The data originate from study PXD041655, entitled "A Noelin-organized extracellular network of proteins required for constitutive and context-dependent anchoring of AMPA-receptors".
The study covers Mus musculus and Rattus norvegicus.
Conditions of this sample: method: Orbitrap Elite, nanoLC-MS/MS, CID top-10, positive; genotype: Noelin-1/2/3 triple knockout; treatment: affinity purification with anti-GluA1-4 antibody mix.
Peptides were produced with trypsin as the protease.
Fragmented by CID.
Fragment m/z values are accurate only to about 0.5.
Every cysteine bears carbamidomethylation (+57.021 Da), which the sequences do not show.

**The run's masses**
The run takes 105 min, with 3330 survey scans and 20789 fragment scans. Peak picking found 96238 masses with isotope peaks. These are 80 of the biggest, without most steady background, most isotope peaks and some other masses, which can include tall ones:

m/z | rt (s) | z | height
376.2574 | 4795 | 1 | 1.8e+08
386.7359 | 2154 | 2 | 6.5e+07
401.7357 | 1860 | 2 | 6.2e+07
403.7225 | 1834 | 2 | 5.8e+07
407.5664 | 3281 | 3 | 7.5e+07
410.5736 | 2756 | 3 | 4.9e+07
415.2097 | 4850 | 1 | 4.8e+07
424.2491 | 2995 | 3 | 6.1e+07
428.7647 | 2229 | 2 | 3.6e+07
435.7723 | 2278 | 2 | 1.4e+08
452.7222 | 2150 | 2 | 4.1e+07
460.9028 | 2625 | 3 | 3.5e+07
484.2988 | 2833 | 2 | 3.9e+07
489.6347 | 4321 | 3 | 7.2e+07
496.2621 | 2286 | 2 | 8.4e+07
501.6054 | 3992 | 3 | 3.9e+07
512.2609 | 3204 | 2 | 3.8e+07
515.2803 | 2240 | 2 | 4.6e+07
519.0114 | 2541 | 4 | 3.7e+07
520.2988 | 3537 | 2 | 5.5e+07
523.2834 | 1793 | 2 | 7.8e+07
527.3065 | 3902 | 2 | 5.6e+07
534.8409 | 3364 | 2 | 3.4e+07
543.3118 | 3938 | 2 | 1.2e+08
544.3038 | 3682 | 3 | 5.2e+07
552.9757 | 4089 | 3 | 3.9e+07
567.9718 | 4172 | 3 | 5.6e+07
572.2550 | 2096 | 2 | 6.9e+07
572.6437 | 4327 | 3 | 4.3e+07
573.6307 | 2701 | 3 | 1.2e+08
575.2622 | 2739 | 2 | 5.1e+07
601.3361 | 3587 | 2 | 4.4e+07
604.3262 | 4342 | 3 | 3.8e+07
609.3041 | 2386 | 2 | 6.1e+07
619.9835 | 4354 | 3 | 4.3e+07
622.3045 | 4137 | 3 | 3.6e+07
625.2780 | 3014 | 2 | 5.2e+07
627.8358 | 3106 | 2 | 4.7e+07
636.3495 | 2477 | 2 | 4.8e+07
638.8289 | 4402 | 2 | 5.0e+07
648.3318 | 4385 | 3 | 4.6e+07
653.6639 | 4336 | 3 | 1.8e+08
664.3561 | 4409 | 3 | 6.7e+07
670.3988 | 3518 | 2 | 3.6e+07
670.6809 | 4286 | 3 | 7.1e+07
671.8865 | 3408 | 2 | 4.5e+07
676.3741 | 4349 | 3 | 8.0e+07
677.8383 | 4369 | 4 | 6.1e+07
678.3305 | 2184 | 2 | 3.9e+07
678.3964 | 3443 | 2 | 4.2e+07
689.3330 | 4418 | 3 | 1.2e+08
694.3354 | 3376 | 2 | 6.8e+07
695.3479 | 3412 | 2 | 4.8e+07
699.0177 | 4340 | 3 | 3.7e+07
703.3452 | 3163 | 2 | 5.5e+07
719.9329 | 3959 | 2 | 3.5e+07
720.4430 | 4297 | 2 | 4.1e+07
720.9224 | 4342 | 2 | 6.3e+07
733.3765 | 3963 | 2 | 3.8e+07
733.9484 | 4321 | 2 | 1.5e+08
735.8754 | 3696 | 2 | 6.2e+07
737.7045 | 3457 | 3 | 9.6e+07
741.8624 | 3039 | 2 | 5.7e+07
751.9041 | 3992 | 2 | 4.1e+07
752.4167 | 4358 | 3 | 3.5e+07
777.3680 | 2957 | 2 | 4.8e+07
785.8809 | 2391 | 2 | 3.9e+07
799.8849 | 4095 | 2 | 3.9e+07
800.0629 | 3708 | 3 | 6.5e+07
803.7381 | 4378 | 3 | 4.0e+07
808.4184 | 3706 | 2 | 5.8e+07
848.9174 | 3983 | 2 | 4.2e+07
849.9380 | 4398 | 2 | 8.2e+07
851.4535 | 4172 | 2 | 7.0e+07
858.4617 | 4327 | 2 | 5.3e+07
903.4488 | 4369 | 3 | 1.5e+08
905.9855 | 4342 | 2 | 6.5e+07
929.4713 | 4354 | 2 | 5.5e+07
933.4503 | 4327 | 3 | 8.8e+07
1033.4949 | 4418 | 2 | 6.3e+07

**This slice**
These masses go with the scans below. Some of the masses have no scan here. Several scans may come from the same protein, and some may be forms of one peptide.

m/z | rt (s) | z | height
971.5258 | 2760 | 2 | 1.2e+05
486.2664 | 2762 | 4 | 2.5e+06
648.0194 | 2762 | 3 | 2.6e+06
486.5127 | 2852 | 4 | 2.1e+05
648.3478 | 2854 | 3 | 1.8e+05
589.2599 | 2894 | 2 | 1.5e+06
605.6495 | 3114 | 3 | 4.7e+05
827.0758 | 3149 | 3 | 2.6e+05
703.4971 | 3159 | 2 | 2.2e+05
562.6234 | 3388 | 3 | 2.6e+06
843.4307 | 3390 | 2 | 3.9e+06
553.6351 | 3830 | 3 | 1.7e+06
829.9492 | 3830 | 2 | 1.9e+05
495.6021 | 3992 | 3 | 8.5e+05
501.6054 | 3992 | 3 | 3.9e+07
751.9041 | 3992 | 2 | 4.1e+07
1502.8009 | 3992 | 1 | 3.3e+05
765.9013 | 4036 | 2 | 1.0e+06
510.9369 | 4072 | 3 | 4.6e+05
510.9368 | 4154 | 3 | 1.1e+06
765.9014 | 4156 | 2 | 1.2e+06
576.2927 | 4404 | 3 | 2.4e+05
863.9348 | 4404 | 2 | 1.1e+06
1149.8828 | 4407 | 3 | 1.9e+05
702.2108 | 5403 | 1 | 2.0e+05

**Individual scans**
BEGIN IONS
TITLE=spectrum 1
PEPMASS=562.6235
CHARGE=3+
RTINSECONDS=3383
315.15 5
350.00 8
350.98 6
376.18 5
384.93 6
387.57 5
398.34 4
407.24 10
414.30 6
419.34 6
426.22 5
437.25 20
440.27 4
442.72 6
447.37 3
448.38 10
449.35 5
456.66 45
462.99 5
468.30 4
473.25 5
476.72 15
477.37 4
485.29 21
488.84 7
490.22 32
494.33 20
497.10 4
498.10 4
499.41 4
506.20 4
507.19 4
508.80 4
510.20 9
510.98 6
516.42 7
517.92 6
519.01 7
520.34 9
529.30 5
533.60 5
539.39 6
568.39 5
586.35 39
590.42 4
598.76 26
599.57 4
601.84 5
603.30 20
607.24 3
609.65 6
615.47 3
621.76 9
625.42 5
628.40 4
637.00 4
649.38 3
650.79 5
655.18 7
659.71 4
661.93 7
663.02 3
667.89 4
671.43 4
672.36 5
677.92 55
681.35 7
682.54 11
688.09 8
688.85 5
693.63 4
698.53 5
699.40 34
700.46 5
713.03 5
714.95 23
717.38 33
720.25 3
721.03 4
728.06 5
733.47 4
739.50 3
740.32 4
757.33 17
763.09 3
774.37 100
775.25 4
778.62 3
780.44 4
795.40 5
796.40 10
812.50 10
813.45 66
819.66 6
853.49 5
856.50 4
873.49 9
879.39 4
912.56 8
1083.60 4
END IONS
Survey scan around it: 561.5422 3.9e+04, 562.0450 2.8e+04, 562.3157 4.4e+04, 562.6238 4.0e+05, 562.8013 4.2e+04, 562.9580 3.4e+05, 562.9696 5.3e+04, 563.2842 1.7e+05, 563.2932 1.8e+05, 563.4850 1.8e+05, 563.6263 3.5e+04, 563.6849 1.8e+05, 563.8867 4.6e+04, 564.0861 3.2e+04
Hits: {"WQVTAINVGNINNDK": "very high, 99%"}
Peak annotations: [(376.18, "y(3)"), (490.22, "y(4)"), (603.30, "y(5)"), (717.38, "y(6)"), (774.37, "y(7)"), (873.49, "y(8)"), (437.25, "y(8)^2+"), (494.33, "y(9)^2+"), (315.15, "b(2)"), (414.30, "b(3)"), (699.40, "b(6)"), (813.45, "b(7)"), (407.24, "b(7)^2+"), (912.56, "b(8)"), (456.66, "b(8)^2+"), (1083.60, "b(10)"), (598.76, "b(11)^2+"), (757.33, "y(7)-17"), (681.35, "b(6)-18"), (796.40, "b(7)-17"), (485.29, "b(9)^2+ or y(9)-18^2+"), (586.35, "b(5) or y(11)^2+"), (700.46, "b(6) M+1"), (775.25, "y(7) M+1")]

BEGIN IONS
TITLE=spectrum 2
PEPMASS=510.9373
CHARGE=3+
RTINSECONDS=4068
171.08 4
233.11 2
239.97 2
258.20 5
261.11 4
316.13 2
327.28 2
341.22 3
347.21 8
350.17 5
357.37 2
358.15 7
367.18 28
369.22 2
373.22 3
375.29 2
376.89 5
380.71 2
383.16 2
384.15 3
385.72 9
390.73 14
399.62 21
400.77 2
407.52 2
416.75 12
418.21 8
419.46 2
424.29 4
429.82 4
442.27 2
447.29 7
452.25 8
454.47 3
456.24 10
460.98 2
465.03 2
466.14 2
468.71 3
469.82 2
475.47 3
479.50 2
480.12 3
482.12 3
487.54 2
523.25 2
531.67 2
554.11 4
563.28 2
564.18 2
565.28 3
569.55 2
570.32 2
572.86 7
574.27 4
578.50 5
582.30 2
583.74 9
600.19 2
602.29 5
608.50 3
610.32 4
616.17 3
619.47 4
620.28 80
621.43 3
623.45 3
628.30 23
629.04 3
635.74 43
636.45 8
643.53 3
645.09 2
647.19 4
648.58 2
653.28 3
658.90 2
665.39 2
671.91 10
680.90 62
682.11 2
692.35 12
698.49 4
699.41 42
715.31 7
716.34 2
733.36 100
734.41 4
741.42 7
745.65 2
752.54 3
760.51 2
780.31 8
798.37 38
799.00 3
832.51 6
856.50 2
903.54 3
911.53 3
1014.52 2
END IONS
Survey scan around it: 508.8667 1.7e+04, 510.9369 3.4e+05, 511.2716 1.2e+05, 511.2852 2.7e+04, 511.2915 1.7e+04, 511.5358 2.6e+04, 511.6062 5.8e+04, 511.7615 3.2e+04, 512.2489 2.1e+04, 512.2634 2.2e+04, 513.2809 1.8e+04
Hits: {"GLS[+27.9949]TLQAVLDSAAEK": "moderate, 70%", "GLST[+27.9949]LQAVLDSAAEK": "very low, 15%"}
Peak annotations (best match): [(347.21, "y(3)"), (418.21, "y(4)"), (620.28, "y(6)"), (733.36, "y(7)"), (367.18, "y(7)^2+"), (832.51, "y(8)"), (416.75, "y(8)^2+"), (903.54, "y(9)"), (452.25, "y(9)^2+"), (572.86, "y(11)^2+"), (623.45, "y(12)^2+"), (680.90, "y(13)^2+"), (171.08, "b(2)"), (628.30, "b(6)"), (699.41, "b(7)"), (798.37, "b(8)"), (399.62, "b(8)^2+"), (911.53, "b(9)"), (456.24, "b(9)^2+"), (602.29, "y(6)-18"), (671.91, "y(13)-18^2+"), (610.32, "b(6)-18"), (390.73, "b(8)-18^2+"), (583.74, "b(12)-18^2+"), (621.43, "y(6) M+1"), (734.41, "y(7) M+1")]

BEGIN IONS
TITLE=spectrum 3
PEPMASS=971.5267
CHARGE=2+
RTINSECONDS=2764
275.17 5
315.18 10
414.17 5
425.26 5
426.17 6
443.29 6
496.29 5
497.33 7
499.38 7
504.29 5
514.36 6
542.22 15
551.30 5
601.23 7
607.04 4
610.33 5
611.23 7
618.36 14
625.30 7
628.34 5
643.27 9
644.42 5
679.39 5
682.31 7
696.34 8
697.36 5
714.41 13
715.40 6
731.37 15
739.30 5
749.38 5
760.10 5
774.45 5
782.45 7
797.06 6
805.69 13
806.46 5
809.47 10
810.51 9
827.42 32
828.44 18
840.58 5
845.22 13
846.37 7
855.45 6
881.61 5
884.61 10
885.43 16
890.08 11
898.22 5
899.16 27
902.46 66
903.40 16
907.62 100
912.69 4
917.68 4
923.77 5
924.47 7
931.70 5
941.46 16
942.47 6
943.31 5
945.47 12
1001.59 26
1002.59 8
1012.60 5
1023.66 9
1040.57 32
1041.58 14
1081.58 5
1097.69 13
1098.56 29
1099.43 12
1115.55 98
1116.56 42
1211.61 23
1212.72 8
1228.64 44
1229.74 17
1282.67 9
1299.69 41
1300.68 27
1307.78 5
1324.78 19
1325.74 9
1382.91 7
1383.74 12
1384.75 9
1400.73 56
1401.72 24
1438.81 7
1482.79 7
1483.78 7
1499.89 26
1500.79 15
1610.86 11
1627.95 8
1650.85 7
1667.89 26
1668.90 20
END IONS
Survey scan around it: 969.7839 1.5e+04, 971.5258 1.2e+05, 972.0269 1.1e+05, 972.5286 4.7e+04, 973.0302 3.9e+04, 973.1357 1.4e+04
Hits: {"KWQVTAINVGNINNDKK": "very high, 99%"}
Peak annotations: [(275.17, "y(2)"), (504.29, "y(4)"), (618.36, "y(5)"), (731.37, "y(6)"), (902.46, "y(8)"), (1001.59, "y(9)"), (1115.55, "y(10)"), (1228.64, "y(11)"), (1299.69, "y(12)"), (1400.73, "y(13)"), (1499.89, "y(14)"), (1627.95, "y(15)"), (907.62, "y(16)^2+"), (315.18, "b(2)"), (443.29, "b(3)"), (542.22, "b(4)"), (643.27, "b(5)"), (714.41, "b(6)"), (827.42, "b(7)"), (941.46, "b(8)"), (1040.57, "b(9)"), (1097.69, "b(10)"), (1211.61, "b(11)"), (1324.78, "b(12)"), (1438.81, "b(13)"), (1667.89, "b(15)"), (601.23, "y(5)-17"), (885.43, "y(8)-17"), (1098.56, "y(10)-17"), (1282.67, "y(12)-17"), (1383.74, "y(13)-17"), (1482.79, "y(14)-17"), (1610.86, "y(15)-17"), (425.26, "b(3)-18"), (426.17, "b(3)-17"), (625.30, "b(5)-18"), (696.34, "b(6)-18"), (809.47, "b(7)-18"), (924.47, "b(8)-17"), (1307.78, "b(12)-17"), (1650.85, "b(15)-17"), (514.36, "a(4)"), (1012.60, "a(9)"), (644.42, "b(5) M+1"), (715.40, "b(6) M+1"), (903.40, "y(8) M+1"), (942.47, "b(8) M+1"), (1002.59, "y(9) M+1"), (1041.58, "b(9) M+1"), (1099.43, "y(10)-17 M+1"), (1116.56, "y(10) M+1"), (1212.72, "b(11) M+1"), (1229.74, "y(11) M+1"), (1300.68, "y(12) M+1"), (1325.74, "b(12) M+1"), (1384.75, "y(13)-17 M+1"), (1401.72, "y(13) M+1"), (1483.78, "y(14)-17 M+1"), (1500.79, "y(14) M+1"), (1668.90, "b(15) M+1")]

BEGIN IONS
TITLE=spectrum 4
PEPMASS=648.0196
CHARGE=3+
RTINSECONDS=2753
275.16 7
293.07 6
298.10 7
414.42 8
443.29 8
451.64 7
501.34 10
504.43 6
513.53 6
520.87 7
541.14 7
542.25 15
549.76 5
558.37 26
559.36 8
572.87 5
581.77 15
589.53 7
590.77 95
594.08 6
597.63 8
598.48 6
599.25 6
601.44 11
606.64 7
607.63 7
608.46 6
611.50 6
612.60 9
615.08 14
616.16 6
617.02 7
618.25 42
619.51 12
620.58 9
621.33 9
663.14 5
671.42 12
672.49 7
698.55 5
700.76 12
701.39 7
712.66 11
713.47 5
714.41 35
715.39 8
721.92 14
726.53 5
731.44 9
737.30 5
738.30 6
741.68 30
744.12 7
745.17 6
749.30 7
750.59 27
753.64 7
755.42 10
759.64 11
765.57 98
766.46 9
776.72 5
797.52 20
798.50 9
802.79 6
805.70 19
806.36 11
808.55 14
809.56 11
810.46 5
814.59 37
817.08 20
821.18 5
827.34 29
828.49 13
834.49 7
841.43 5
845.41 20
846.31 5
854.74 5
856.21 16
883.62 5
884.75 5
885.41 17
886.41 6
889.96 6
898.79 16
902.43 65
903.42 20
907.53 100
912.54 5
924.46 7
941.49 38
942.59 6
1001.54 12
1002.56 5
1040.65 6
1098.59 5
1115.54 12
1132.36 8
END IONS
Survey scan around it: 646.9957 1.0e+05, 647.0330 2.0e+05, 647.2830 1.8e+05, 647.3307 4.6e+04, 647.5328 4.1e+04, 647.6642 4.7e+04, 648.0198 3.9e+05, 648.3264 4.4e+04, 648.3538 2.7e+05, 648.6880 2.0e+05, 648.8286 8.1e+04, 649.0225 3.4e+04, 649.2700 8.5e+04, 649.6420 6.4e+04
Same neutral mass as scan 3, in a different charge state and at about the same time. Shared peaks include that scan's b(9), y(2), y(5), y(6), y(8), y(9), y(10) and y(16)^2+.
Hits: {"KWQVTAINVGNINNDKK": "very high, 99%"}
Peak annotations: [(275.16, "y(2)"), (618.25, "y(5)"), (731.44, "y(6)"), (845.41, "y(7)"), (902.43, "y(8)"), (1001.54, "y(9)"), (501.34, "y(9)^2+"), (1115.54, "y(10)"), (558.37, "y(10)^2+"), (615.08, "y(11)^2+"), (700.76, "y(13)^2+"), (750.59, "y(14)^2+"), (814.59, "y(15)^2+"), (907.53, "y(16)^2+"), (443.29, "b(3)"), (542.25, "b(4)"), (714.41, "b(6)"), (827.34, "b(7)"), (941.49, "b(8)"), (1040.65, "b(9)"), (520.87, "b(9)^2+"), (834.49, "b(15)^2+"), (885.41, "y(8)-17"), (298.10, "b(2)-17"), (715.39, "b(6) M+1"), (828.49, "b(7) M+1"), (846.31, "y(7) M+1"), (886.41, "y(8)-17 M+1"), (903.42, "y(8) M+1"), (942.59, "b(8) M+1"), (1002.56, "y(9) M+1")]

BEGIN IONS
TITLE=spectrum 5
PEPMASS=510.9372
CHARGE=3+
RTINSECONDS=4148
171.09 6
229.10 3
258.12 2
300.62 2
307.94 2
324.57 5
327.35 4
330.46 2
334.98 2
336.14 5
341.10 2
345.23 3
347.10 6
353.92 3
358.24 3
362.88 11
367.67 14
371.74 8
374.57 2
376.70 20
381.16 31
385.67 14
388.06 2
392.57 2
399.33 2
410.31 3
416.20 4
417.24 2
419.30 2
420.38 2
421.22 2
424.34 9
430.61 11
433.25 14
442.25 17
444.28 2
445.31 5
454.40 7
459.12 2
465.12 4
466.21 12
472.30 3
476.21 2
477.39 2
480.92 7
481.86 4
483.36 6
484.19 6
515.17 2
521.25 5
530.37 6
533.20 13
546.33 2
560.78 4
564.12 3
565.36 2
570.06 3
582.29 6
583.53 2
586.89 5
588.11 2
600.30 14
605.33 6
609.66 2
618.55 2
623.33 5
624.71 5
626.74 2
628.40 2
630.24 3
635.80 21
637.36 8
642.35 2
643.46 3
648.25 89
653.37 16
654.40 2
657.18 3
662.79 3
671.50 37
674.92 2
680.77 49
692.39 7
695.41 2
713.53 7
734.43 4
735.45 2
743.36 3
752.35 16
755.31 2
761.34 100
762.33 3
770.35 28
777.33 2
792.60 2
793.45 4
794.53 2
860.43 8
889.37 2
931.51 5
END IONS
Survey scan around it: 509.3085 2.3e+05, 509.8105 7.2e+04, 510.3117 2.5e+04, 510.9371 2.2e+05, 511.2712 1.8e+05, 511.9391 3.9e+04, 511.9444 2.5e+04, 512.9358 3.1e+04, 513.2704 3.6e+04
Hits: {"GLSTLQAVLDS[+27.9949]AAEK": "high, 85%"}
Peak annotations: [(347.10, "y(3)"), (533.20, "y(5)"), (648.25, "y(6)"), (761.34, "y(7)"), (381.16, "y(7)^2+"), (860.43, "y(8)"), (430.61, "y(8)^2+"), (931.51, "y(9)"), (466.21, "y(9)^2+"), (530.37, "y(10)^2+"), (586.89, "y(11)^2+"), (637.36, "y(12)^2+"), (680.77, "y(13)^2+"), (171.09, "b(2)"), (472.30, "b(5)"), (600.30, "b(6)"), (671.50, "b(7)"), (770.35, "b(8)"), (385.67, "b(8)^2+"), (442.25, "b(9)^2+"), (515.17, "y(5)-18"), (630.24, "y(6)-18"), (582.29, "b(6)-18"), (653.37, "b(7)-18"), (752.35, "b(8)-18"), (376.70, "b(8)-18^2+"), (433.25, "b(9)-18^2+"), (654.40, "b(7)-18 M+1"), (762.33, "y(7) M+1")]

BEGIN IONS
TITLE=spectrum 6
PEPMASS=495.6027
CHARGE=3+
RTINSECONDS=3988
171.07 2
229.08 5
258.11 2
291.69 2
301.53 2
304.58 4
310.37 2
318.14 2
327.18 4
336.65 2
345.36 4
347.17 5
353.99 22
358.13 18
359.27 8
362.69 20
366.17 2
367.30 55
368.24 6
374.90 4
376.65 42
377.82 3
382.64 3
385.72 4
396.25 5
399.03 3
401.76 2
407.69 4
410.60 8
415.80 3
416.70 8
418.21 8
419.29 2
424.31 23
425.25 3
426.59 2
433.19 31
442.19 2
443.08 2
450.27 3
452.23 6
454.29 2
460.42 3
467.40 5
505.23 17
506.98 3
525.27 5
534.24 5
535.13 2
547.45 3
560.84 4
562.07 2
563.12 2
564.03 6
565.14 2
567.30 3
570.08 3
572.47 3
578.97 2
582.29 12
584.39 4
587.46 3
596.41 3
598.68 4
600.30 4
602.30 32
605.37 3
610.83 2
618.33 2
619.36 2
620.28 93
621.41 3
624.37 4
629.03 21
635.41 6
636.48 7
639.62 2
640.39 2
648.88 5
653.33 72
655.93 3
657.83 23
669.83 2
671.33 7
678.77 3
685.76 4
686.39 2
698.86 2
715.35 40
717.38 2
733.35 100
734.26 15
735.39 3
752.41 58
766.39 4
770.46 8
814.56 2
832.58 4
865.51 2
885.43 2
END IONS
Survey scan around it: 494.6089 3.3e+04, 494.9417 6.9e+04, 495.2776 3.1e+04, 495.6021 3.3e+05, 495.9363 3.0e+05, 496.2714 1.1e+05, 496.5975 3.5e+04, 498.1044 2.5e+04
Hits: {"GLST[-18.0106]LQAVLDSAAEK": "low, 40%", "GLS[-18.0106]TLQAVLDSAAEK": "very low, 35%"}
Peak annotations (best match): [(347.17, "y(3)"), (418.21, "y(4)"), (505.23, "y(5)"), (620.28, "y(6)"), (733.35, "y(7)"), (367.30, "y(7)^2+"), (416.70, "y(8)^2+"), (452.23, "y(9)^2+"), (657.83, "y(13)^2+"), (171.07, "b(2)"), (454.29, "b(5)"), (582.29, "b(6)"), (653.33, "b(7)"), (752.41, "b(8)"), (376.65, "b(8)^2+"), (865.51, "b(9)"), (433.19, "b(9)^2+"), (602.30, "y(6)-18"), (358.13, "y(7)-18^2+"), (424.31, "b(9)-18^2+"), (419.29, "y(4) M+1"), (621.41, "y(6) M+1"), (734.26, "y(7) M+1")]

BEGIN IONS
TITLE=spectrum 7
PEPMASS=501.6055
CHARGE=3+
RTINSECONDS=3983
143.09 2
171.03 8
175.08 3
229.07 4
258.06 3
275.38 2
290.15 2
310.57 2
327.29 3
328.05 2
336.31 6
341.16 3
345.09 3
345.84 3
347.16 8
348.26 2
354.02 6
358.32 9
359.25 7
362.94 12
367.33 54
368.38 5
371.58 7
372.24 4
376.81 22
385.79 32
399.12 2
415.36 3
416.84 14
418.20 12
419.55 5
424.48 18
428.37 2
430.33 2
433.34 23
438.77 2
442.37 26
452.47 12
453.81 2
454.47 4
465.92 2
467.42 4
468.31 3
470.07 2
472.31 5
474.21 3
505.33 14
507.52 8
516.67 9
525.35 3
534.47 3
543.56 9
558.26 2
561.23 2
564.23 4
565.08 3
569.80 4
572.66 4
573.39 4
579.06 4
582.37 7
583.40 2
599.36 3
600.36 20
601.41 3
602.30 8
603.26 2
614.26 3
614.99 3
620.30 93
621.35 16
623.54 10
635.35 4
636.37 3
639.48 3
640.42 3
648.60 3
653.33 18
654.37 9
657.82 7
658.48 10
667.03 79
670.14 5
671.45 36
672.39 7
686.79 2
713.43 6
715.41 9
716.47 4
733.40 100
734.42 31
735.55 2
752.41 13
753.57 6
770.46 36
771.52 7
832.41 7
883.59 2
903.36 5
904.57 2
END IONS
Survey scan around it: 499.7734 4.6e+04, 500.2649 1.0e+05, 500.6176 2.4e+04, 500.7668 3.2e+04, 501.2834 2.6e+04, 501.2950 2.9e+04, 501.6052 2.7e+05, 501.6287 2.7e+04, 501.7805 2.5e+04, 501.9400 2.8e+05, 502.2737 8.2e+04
Relative to scan 5, the neutral mass is about 28.00 Da lighter. The peaks in common include that scan's b(5), b(6), b(7), b(8), b(8)^2+, b(9)^2+ and y(3). Shifted by that mass, divided by the ion's charge: that scan's y(5) to 505.33, y(6) to 620.30, y(7) to 733.40, y(7)^2+ to 367.33, y(8) to 832.41.
Hits: {"GLSTLQAVLDSAAEK": "very high, 99%"}
Peak annotations: [(347.16, "y(3)"), (418.20, "y(4)"), (505.33, "y(5)"), (620.30, "y(6)"), (733.40, "y(7)"), (367.33, "y(7)^2+"), (832.41, "y(8)"), (416.84, "y(8)^2+"), (452.47, "y(9)^2+"), (516.67, "y(10)^2+"), (623.54, "y(12)^2+"), (667.03, "y(13)^2+"), (472.31, "b(5)"), (600.36, "b(6)"), (671.45, "b(7)"), (770.46, "b(8)"), (385.79, "b(8)^2+"), (883.59, "b(9)"), (442.37, "b(9)^2+"), (543.56, "b(11)^2+"), (602.30, "y(6)-18"), (358.32, "y(7)-18^2+"), (341.16, "b(4)-18"), (582.37, "b(6)-18"), (752.41, "b(8)-18"), (376.81, "b(8)-18^2+"), (433.34, "b(9)-18^2+"), (601.41, "b(6) M+1"), (621.35, "y(6) M+1"), (672.39, "b(7) M+1"), (734.42, "y(7) M+1"), (753.57, "b(8)-18 M+1"), (771.52, "b(8) M+1")]

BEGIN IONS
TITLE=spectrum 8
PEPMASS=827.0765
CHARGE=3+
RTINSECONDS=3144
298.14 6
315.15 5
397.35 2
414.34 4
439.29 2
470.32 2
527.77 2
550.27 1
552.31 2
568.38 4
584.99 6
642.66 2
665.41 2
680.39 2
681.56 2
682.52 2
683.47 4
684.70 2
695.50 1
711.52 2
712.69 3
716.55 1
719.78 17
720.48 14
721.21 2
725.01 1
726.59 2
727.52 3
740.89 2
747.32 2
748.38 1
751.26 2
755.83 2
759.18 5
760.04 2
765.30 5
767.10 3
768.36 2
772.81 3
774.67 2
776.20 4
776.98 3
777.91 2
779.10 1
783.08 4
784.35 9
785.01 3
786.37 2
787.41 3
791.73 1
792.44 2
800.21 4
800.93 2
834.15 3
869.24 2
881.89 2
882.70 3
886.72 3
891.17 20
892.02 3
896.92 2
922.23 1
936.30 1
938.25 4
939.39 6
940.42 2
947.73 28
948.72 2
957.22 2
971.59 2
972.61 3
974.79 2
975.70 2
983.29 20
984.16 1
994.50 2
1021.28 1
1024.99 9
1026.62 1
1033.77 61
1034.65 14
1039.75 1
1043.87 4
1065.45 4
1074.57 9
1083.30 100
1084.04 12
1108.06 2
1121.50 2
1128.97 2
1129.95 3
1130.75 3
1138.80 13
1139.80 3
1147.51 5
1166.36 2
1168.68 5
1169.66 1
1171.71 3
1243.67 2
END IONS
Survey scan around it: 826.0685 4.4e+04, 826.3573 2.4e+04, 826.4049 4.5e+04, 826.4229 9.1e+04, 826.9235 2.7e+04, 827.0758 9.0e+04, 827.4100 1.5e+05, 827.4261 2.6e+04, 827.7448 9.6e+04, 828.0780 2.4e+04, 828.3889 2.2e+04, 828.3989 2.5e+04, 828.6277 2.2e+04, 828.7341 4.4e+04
Against scan 1, the neutral mass is about 793.36 Da heavier. The peaks in common include scan 1's b(2) and b(3). Shifted by that mass, divided by the ion's charge: scan 1's y(8)^2+ to 834.15 (y(14)^2+ here), y(9)^2+ to 891.17 (y(15)^2+ here).
Hits: {"WQVTAINVGN[+0.9840]INNDKKDETYR": "low, 60%", "WQVTAINVGNIN[+0.9840]NDKKDETYR": "very low, 30%", "WQVTAINVGNINN[+0.9840]DKKDETYR": "very low, 5%"}
Peak annotations (best match): [(939.39, "y(7)"), (1168.68, "y(9)"), (784.35, "y(13)^2+"), (834.15, "y(14)^2+"), (891.17, "y(15)^2+"), (983.29, "y(17)^2+"), (1033.77, "y(18)^2+"), (1083.30, "y(19)^2+"), (315.15, "b(2)"), (414.34, "b(3)"), (298.14, "b(2)-17"), (947.73, "y(16)^2+ or b(17)-18^2+"), (1024.99, "y(18)-17^2+ or y(18)-18^2+"), (940.42, "y(7) M+1"), (1169.66, "y(9) M+1")]

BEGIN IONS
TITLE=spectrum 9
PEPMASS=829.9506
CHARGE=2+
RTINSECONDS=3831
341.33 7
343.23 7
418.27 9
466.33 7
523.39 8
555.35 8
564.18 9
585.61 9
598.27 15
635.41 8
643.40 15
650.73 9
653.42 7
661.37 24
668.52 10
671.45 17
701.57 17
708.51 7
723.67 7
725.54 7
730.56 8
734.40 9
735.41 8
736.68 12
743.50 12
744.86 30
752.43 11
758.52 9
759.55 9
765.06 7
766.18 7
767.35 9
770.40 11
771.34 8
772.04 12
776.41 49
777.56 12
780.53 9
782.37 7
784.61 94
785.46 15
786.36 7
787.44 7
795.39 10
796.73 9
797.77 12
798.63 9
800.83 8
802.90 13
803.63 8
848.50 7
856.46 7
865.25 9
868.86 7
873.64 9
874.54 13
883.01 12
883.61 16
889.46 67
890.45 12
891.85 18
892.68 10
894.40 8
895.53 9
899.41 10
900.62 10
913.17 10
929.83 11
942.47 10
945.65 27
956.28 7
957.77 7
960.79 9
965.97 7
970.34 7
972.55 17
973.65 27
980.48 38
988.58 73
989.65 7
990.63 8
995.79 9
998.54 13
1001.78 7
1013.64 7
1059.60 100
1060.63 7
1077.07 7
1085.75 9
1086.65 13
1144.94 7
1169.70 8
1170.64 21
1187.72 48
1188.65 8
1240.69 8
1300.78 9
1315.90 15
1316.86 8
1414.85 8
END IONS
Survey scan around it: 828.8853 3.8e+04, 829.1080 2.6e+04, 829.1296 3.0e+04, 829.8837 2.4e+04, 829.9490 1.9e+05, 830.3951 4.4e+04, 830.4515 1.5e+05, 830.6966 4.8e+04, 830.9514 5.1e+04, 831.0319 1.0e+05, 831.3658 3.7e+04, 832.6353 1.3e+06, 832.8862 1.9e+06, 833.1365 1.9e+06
Compared with scan 5, the neutral mass is about 128.10 Da heavier. Recurring here: that scan's b(7) and b(8). Moved by the same mass: scan 5's y(5) to 661.37 (y(6) here), y(6) to 776.41 (y(7) here), y(7) to 889.46 (y(8) here), y(8) to 988.58 (y(9) here), y(9) to 1059.60 (y(10) here).
Hits: {"GLSTLQAVLDS[+27.9949]AAEKK": "low, 60%", "GLSTLQAVLDSAAEK[+27.9949]K": "very low, 20%"}
Peak annotations (best match): [(661.37, "y(6)"), (776.41, "y(7)"), (889.46, "y(8)"), (988.58, "y(9)"), (1059.60, "y(10)"), (1187.72, "y(11)"), (1300.78, "y(12)"), (701.57, "y(13)^2+"), (671.45, "b(7)"), (770.40, "b(8)"), (883.61, "b(9)"), (998.54, "b(10)"), (1170.64, "y(11)-17"), (341.33, "b(4)-18"), (653.42, "b(7)-18"), (752.43, "b(8)-18"), (980.48, "b(10)-18"), (643.40, "a(7) or y(6)-18"), (777.56, "y(7) M+1"), (890.45, "y(8) M+1"), (989.65, "y(9) M+1"), (1060.63, "y(10) M+1"), (1188.65, "y(11) M+1")]

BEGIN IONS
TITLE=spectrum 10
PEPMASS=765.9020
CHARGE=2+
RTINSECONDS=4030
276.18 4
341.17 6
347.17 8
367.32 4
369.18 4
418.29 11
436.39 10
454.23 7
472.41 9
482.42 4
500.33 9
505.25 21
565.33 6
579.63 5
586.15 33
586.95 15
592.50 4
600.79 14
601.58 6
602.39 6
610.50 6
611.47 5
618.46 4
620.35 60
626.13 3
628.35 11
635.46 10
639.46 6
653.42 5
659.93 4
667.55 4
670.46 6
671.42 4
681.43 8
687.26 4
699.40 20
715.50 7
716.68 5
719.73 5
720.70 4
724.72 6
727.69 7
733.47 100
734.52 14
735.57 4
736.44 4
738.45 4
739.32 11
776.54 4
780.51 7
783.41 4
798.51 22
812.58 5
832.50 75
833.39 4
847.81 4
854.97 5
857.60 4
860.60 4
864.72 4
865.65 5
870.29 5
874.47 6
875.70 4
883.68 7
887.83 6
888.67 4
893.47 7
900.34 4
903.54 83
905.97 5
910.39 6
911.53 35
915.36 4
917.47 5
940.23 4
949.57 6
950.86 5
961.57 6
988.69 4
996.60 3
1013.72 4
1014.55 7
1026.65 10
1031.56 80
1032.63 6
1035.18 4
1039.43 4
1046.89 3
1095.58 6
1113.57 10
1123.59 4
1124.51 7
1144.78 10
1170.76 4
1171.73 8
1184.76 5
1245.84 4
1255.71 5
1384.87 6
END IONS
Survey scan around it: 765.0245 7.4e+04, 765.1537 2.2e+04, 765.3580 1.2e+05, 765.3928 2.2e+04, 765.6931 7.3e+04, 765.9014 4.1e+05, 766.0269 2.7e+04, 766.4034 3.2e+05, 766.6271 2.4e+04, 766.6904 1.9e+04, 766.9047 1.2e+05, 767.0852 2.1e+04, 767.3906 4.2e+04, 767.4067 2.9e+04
Hits: {"[+27.9949]-GLSTLQAVLDSAAEK": "low, 45%", "GLS[+27.9949]TLQAVLDSAAEK": "very low, 30%", "GLST[+27.9949]LQAVLDSAAEK": "very low, 10%"}
Peak annotations (best match): [(276.18, "y(2)"), (347.17, "y(3)"), (418.29, "y(4)"), (505.25, "y(5)"), (620.35, "y(6)"), (733.47, "y(7)"), (832.50, "y(8)"), (903.54, "y(9)"), (1031.56, "y(10)"), (1144.78, "y(11)"), (500.33, "b(5)"), (628.35, "b(6)"), (699.40, "b(7)"), (798.51, "b(8)"), (911.53, "b(9)"), (1026.65, "b(10)"), (1113.57, "b(11)"), (1184.76, "b(12)"), (1255.71, "b(13)"), (1384.87, "b(14)"), (715.50, "y(7)-18"), (1014.55, "y(10)-17"), (369.18, "b(4)-18"), (681.43, "b(7)-18"), (780.51, "b(8)-18"), (893.47, "b(9)-18"), (1095.58, "b(11)-18"), (472.41, "a(5)"), (734.52, "y(7) M+1"), (833.39, "y(8) M+1"), (1032.63, "y(10) M+1")]

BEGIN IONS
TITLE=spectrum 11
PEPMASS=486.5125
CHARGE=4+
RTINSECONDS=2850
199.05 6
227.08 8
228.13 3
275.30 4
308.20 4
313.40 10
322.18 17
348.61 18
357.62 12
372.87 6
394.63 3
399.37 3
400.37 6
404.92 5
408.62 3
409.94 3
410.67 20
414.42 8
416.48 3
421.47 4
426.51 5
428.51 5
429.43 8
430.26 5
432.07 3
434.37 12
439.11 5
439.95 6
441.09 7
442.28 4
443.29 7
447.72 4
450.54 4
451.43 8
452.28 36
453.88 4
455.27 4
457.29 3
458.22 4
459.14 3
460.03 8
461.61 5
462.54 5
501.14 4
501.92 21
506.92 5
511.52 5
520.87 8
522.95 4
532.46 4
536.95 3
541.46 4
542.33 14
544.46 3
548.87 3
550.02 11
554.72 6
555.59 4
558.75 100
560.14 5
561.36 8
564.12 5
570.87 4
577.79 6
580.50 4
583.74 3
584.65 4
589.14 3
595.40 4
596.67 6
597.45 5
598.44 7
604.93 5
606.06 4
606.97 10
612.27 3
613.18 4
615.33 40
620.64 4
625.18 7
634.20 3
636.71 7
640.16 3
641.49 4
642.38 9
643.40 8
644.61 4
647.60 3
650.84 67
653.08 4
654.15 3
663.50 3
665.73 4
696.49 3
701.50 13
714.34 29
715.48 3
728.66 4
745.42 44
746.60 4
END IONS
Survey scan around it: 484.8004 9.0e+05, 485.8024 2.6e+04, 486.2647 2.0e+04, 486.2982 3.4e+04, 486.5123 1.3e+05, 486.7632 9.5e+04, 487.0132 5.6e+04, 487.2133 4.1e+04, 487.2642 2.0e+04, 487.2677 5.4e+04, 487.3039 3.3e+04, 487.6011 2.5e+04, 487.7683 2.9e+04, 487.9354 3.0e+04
Hits: {"KWQVTAINVGN[+0.9840]INNDKK": "low, 45%", "KWQVTAINVGNINN[+0.9840]DKK": "very low, 30%", "KWQVTAINVGNIN[+0.9840]NDKK": "very low, 20%"}
Peak annotations (best match): [(275.30, "y(2)"), (452.28, "y(8)^2+"), (501.92, "y(9)^2+"), (558.75, "y(10)^2+"), (615.33, "y(11)^2+"), (410.67, "y(11)^3+"), (650.84, "y(12)^2+"), (434.37, "y(12)^3+"), (701.50, "y(13)^2+"), (542.33, "b(4)"), (322.18, "b(5)^2+"), (357.62, "b(6)^2+"), (414.42, "b(7)^2+"), (520.87, "b(9)^2+"), (714.34, "b(6) or y(6)-17")]

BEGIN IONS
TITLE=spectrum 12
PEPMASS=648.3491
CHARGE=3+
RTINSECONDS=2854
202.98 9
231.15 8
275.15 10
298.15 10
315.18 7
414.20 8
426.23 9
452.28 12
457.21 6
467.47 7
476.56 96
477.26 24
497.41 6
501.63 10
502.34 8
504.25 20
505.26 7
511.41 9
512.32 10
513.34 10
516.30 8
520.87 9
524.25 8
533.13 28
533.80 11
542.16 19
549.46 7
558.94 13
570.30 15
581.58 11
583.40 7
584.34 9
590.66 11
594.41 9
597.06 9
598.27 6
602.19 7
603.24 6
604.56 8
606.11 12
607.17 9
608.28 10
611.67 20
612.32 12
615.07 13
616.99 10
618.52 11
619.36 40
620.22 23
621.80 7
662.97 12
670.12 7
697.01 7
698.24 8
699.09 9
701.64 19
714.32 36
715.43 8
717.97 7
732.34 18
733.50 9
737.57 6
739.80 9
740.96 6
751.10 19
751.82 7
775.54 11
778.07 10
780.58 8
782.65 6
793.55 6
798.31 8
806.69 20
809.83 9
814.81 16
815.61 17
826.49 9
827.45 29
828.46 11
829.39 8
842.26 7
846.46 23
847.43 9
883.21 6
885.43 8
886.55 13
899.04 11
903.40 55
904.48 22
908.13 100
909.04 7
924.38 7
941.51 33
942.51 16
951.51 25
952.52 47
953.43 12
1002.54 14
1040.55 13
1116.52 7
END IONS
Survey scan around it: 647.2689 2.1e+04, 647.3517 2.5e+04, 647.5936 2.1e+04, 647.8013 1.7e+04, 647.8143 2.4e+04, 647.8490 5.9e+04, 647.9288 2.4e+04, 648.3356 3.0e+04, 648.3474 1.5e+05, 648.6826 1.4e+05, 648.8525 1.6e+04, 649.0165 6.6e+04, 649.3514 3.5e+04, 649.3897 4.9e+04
Against scan 3, this peptide measures about 0.99 Da heavier. The peaks in common include scan 3's b(2), b(6), b(7), b(8), b(9), y(2) and y(4).
Hits: {"KWQVTAINVGNIN[+0.9840]NDKK": "low, 55%", "KWQVTAINVGNINN[+0.9840]DKK": "low, 40%"}
Peak annotations (best match): [(275.15, "y(2)"), (504.25, "y(4)"), (619.36, "y(5)"), (732.34, "y(6)"), (846.46, "y(7)"), (903.40, "y(8)"), (452.28, "y(8)^2+"), (1002.54, "y(9)"), (1116.52, "y(10)"), (558.94, "y(10)^2+"), (701.64, "y(13)^2+"), (751.10, "y(14)^2+"), (814.81, "y(15)^2+"), (908.13, "y(16)^2+"), (315.18, "b(2)"), (714.32, "b(6)"), (827.45, "b(7)"), (414.20, "b(7)^2+"), (941.51, "b(8)"), (1040.55, "b(9)"), (520.87, "b(9)^2+"), (549.46, "b(10)^2+"), (662.97, "b(12)^2+"), (885.43, "y(8)-18"), (298.15, "b(2)-17"), (426.23, "b(3)-17"), (524.25, "b(4)-18"), (899.04, "b(16)^2+ or y(16)-18^2+"), (505.26, "y(4) M+1"), (733.50, "y(6) M+1"), (828.46, "b(7) M+1"), (847.43, "y(7) M+1"), (904.48, "y(8) M+1"), (942.51, "b(8) M+1")]

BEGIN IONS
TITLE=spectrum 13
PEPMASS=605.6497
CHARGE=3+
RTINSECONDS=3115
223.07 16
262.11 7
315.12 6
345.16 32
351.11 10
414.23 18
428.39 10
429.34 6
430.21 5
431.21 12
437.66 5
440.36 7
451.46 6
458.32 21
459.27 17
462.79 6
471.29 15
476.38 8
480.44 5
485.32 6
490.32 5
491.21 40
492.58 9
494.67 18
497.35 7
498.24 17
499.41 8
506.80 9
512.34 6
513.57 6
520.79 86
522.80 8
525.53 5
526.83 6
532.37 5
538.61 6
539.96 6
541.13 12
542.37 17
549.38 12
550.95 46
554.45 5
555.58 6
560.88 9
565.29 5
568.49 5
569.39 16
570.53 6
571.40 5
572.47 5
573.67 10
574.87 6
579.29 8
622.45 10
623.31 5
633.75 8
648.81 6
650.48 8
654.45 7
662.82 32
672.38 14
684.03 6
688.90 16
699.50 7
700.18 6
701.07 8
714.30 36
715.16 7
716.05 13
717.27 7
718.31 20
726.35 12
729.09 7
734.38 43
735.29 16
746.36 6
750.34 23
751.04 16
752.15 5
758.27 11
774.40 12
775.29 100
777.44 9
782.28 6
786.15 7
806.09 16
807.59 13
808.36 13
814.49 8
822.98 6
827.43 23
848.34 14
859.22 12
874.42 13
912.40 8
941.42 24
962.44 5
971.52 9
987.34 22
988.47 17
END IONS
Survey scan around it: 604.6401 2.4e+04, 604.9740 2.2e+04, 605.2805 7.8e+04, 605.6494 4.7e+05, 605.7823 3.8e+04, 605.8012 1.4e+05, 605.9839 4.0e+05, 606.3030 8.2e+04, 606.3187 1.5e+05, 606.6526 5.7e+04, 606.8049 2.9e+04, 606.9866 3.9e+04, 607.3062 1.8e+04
Relative to scan 4, the neutral mass is about 127.11 Da lighter. Recurring here: scan 4's b(6), b(7), b(8) and b(9)^2+. Moved by the same mass, divided by the ion's charge: that scan's y(5) to 491.21 (y(4) here), y(7) to 718.31 (y(6) here), y(8) to 775.29 (y(7) here), y(9) to 874.42 (y(8) here), y(9)^2+ to 437.66 (y(8)^2+ here).
Hits: {"KWQVTAINVGNINN[+0.9840]DK": "low, 55%", "KWQVTAINVGNIN[+0.9840]NDK": "low, 40%"}
Peak annotations (best match): [(262.11, "y(2)"), (491.21, "y(4)"), (718.31, "y(6)"), (775.29, "y(7)"), (874.42, "y(8)"), (437.66, "y(8)^2+"), (494.67, "y(9)^2+"), (550.95, "y(10)^2+"), (751.04, "y(14)^2+"), (315.12, "b(2)"), (714.30, "b(6)"), (827.43, "b(7)"), (414.23, "b(7)^2+"), (941.42, "b(8)"), (471.29, "b(8)^2+"), (520.79, "b(9)^2+"), (549.38, "b(10)^2+"), (662.82, "b(12)^2+"), (777.44, "b(14)^2+"), (758.27, "y(7)-17"), (542.37, "b(4) or y(10)-18^2+"), (715.16, "b(6) M+1")]

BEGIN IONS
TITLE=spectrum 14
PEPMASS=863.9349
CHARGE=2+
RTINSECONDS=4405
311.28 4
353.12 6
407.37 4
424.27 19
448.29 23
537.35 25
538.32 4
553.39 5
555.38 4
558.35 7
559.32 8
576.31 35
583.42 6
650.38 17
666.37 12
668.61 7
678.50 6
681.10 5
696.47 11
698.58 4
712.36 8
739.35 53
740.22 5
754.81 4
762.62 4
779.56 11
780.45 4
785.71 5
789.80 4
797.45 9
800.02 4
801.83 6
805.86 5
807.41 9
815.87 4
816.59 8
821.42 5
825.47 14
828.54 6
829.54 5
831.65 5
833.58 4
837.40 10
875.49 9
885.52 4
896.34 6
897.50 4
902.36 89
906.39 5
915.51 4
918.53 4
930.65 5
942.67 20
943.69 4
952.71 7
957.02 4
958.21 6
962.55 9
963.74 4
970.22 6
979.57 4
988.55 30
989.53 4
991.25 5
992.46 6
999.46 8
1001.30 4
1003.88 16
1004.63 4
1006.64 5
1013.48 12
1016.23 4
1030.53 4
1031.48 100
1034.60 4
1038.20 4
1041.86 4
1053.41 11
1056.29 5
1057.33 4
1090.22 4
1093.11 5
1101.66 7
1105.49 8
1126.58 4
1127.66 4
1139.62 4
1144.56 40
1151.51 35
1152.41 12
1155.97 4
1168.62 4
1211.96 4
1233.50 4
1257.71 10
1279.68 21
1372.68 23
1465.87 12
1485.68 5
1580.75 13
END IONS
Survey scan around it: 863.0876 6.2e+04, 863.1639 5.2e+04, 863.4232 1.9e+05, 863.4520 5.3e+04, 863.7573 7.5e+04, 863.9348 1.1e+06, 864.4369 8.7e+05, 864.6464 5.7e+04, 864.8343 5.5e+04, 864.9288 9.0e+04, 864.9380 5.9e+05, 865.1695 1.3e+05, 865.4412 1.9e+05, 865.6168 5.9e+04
Hits: {"GALLS[+27.9949]LIEYYQWDK": "high, 85%"}
Peak annotations: [(448.29, "y(3)"), (576.31, "y(4)"), (739.35, "y(5)"), (902.36, "y(6)"), (1031.48, "y(7)"), (1144.56, "y(8)"), (1257.71, "y(9)"), (1372.68, "y(10)"), (1485.68, "y(11)"), (800.02, "y(12)^2+"), (583.42, "b(6)"), (696.47, "b(7)"), (825.47, "b(8)"), (988.55, "b(9)"), (1151.51, "b(10)"), (1279.68, "b(11)"), (1465.87, "b(12)"), (1580.75, "b(13)"), (558.35, "y(4)-18"), (559.32, "y(4)-17"), (1013.48, "y(7)-18"), (1126.58, "y(8)-18"), (678.50, "b(7)-18"), (807.41, "b(8)-18"), (555.38, "a(6)"), (797.45, "a(8)"), (740.22, "y(5) M+1"), (989.53, "b(9) M+1"), (1152.41, "b(10) M+1")]

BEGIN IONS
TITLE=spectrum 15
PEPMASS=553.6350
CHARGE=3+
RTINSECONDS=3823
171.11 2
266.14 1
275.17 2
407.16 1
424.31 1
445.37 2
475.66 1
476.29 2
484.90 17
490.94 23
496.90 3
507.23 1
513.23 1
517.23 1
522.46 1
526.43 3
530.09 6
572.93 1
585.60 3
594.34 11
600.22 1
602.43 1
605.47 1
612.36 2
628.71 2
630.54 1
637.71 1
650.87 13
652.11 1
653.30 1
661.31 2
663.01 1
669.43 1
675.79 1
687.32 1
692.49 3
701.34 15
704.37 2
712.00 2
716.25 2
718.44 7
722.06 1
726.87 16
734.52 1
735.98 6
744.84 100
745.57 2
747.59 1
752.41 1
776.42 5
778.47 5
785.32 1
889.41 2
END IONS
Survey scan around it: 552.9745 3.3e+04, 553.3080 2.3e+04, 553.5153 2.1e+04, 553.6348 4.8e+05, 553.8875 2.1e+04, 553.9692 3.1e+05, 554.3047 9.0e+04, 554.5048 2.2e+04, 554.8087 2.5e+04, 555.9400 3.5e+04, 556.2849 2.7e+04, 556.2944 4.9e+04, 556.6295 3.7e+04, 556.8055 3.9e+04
Compared with scan 5, the neutral mass is about 128.09 Da heavier. The peaks in common include that scan's b(2). Shifted by that mass, divided by the ion's charge: that scan's y(6) to 776.42 (y(7) here), y(10)^2+ to 594.34 (y(11)^2+ here), y(11)^2+ to 650.87 (y(12)^2+ here), y(12)^2+ to 701.34 (y(13)^2+ here), y(13)^2+ to 744.84 (y(14)^2+ here).
Hits: {"GLSTLQAVLDS[+27.9949]AAEKK": "high, 85%"}
Peak annotations: [(275.17, "y(2)"), (776.42, "y(7)"), (594.34, "y(11)^2+"), (650.87, "y(12)^2+"), (701.34, "y(13)^2+"), (744.84, "y(14)^2+"), (496.90, "y(14)^3+"), (171.11, "b(2)"), (692.49, "y(13)-18^2+"), (735.98, "y(14)-18^2+"), (490.94, "b(10)-18^2+ or y(14)-18^3+")]

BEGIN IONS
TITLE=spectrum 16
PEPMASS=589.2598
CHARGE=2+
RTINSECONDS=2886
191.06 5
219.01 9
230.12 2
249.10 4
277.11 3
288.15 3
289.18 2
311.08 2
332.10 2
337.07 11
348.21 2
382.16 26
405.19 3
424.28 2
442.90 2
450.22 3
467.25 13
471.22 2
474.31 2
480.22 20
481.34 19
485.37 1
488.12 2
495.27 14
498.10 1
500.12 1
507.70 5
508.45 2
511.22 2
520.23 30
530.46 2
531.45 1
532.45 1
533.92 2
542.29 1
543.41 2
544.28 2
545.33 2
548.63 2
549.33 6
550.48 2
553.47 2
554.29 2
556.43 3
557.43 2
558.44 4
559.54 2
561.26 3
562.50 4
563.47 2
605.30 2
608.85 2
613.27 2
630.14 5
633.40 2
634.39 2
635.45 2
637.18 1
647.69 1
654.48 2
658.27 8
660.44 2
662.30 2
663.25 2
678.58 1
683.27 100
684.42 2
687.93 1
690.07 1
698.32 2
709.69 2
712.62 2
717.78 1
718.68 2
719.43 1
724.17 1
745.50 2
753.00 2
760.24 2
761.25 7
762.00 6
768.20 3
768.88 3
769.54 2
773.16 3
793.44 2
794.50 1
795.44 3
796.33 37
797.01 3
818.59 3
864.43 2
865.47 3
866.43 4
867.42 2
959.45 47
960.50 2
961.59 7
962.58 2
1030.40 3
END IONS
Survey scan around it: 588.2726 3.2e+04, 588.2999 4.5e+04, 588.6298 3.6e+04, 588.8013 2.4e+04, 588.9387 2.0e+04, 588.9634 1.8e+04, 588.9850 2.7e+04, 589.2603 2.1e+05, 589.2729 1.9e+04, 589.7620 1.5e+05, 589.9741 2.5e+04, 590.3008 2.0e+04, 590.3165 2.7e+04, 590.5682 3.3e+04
Hits: {"FAYLYDS[+27.9949]DR": "high, 85%"}
Peak annotations: [(405.19, "y(3)"), (520.23, "y(4)"), (683.27, "y(5)"), (796.33, "y(6)"), (959.45, "y(7)"), (480.22, "y(7)^2+"), (1030.40, "y(8)"), (219.01, "b(2)"), (382.16, "b(3)"), (495.27, "b(4)"), (658.27, "b(5)"), (191.06, "a(2)"), (467.25, "a(4)"), (684.42, "y(5) M+1"), (960.50, "y(7) M+1")]

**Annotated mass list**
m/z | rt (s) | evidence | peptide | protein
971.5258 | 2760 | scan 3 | KWQVTAINVGNINNDKK | Gria2
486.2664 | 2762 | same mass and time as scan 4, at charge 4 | KWQVTAINVGNINNDKK | Gria2
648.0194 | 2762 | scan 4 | KWQVTAINVGNINNDKK | Gria2
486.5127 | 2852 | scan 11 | KWQVTAINVGN[+0.9840]INNDKK (site uncertain) | Gria2
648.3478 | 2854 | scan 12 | KWQVTAINVGNIN[+0.9840]NDKK (site uncertain) | Gria2
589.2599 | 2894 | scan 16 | FAYLYDS[+27.9949]DR | Gria2
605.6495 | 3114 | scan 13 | KWQVTAINVGNINN[+0.9840]DK (site uncertain) | Gria2
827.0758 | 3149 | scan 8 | WQVTAINVGN[+0.9840]INNDKKDETYR (site uncertain) | Gria2
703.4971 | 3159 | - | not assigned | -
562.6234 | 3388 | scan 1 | WQVTAINVGNINNDK | Gria2
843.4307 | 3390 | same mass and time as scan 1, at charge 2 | WQVTAINVGNINNDK | Gria2
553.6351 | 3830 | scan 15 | GLSTLQAVLDS[+27.9949]AAEKK | Gria2
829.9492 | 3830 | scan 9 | GLSTLQAVLDS[+27.9949]AAEKK (uncertain) | Gria2, if the peptide is right
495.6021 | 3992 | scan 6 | GLST[-18.0106]LQAVLDSAAEK (only a guess) | Gria2, if the peptide is right
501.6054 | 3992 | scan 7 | GLSTLQAVLDSAAEK | Gria2
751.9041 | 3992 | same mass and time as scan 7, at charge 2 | GLSTLQAVLDSAAEK | Gria2
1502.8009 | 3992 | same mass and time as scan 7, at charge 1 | GLSTLQAVLDSAAEK | Gria2
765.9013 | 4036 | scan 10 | [+27.9949]-GLSTLQAVLDSAAEK (site uncertain) | Gria2
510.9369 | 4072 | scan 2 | GLS[+27.9949]TLQAVLDSAAEK (site uncertain) | Gria2
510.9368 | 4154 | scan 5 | GLSTLQAVLDS[+27.9949]AAEK | Gria2
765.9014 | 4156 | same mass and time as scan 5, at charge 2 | GLSTLQAVLDS[+27.9949]AAEK | Gria2
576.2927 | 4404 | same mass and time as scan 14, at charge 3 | GALLS[+27.9949]LIEYYQWDK | Gria2
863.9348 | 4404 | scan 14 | GALLS[+27.9949]LIEYYQWDK | Gria2
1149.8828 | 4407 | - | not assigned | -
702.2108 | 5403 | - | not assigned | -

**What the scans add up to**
- Scans 1, 2, 3, 4, 5, 7, 8, 10, 11, 12, 13, 14, 15 and 16: 8 peptides of Glutamate receptor 2 (Gria2, P23819). These scans cover residues 134-193 of its 883 residues. Scans 6 and 9 may belong here too.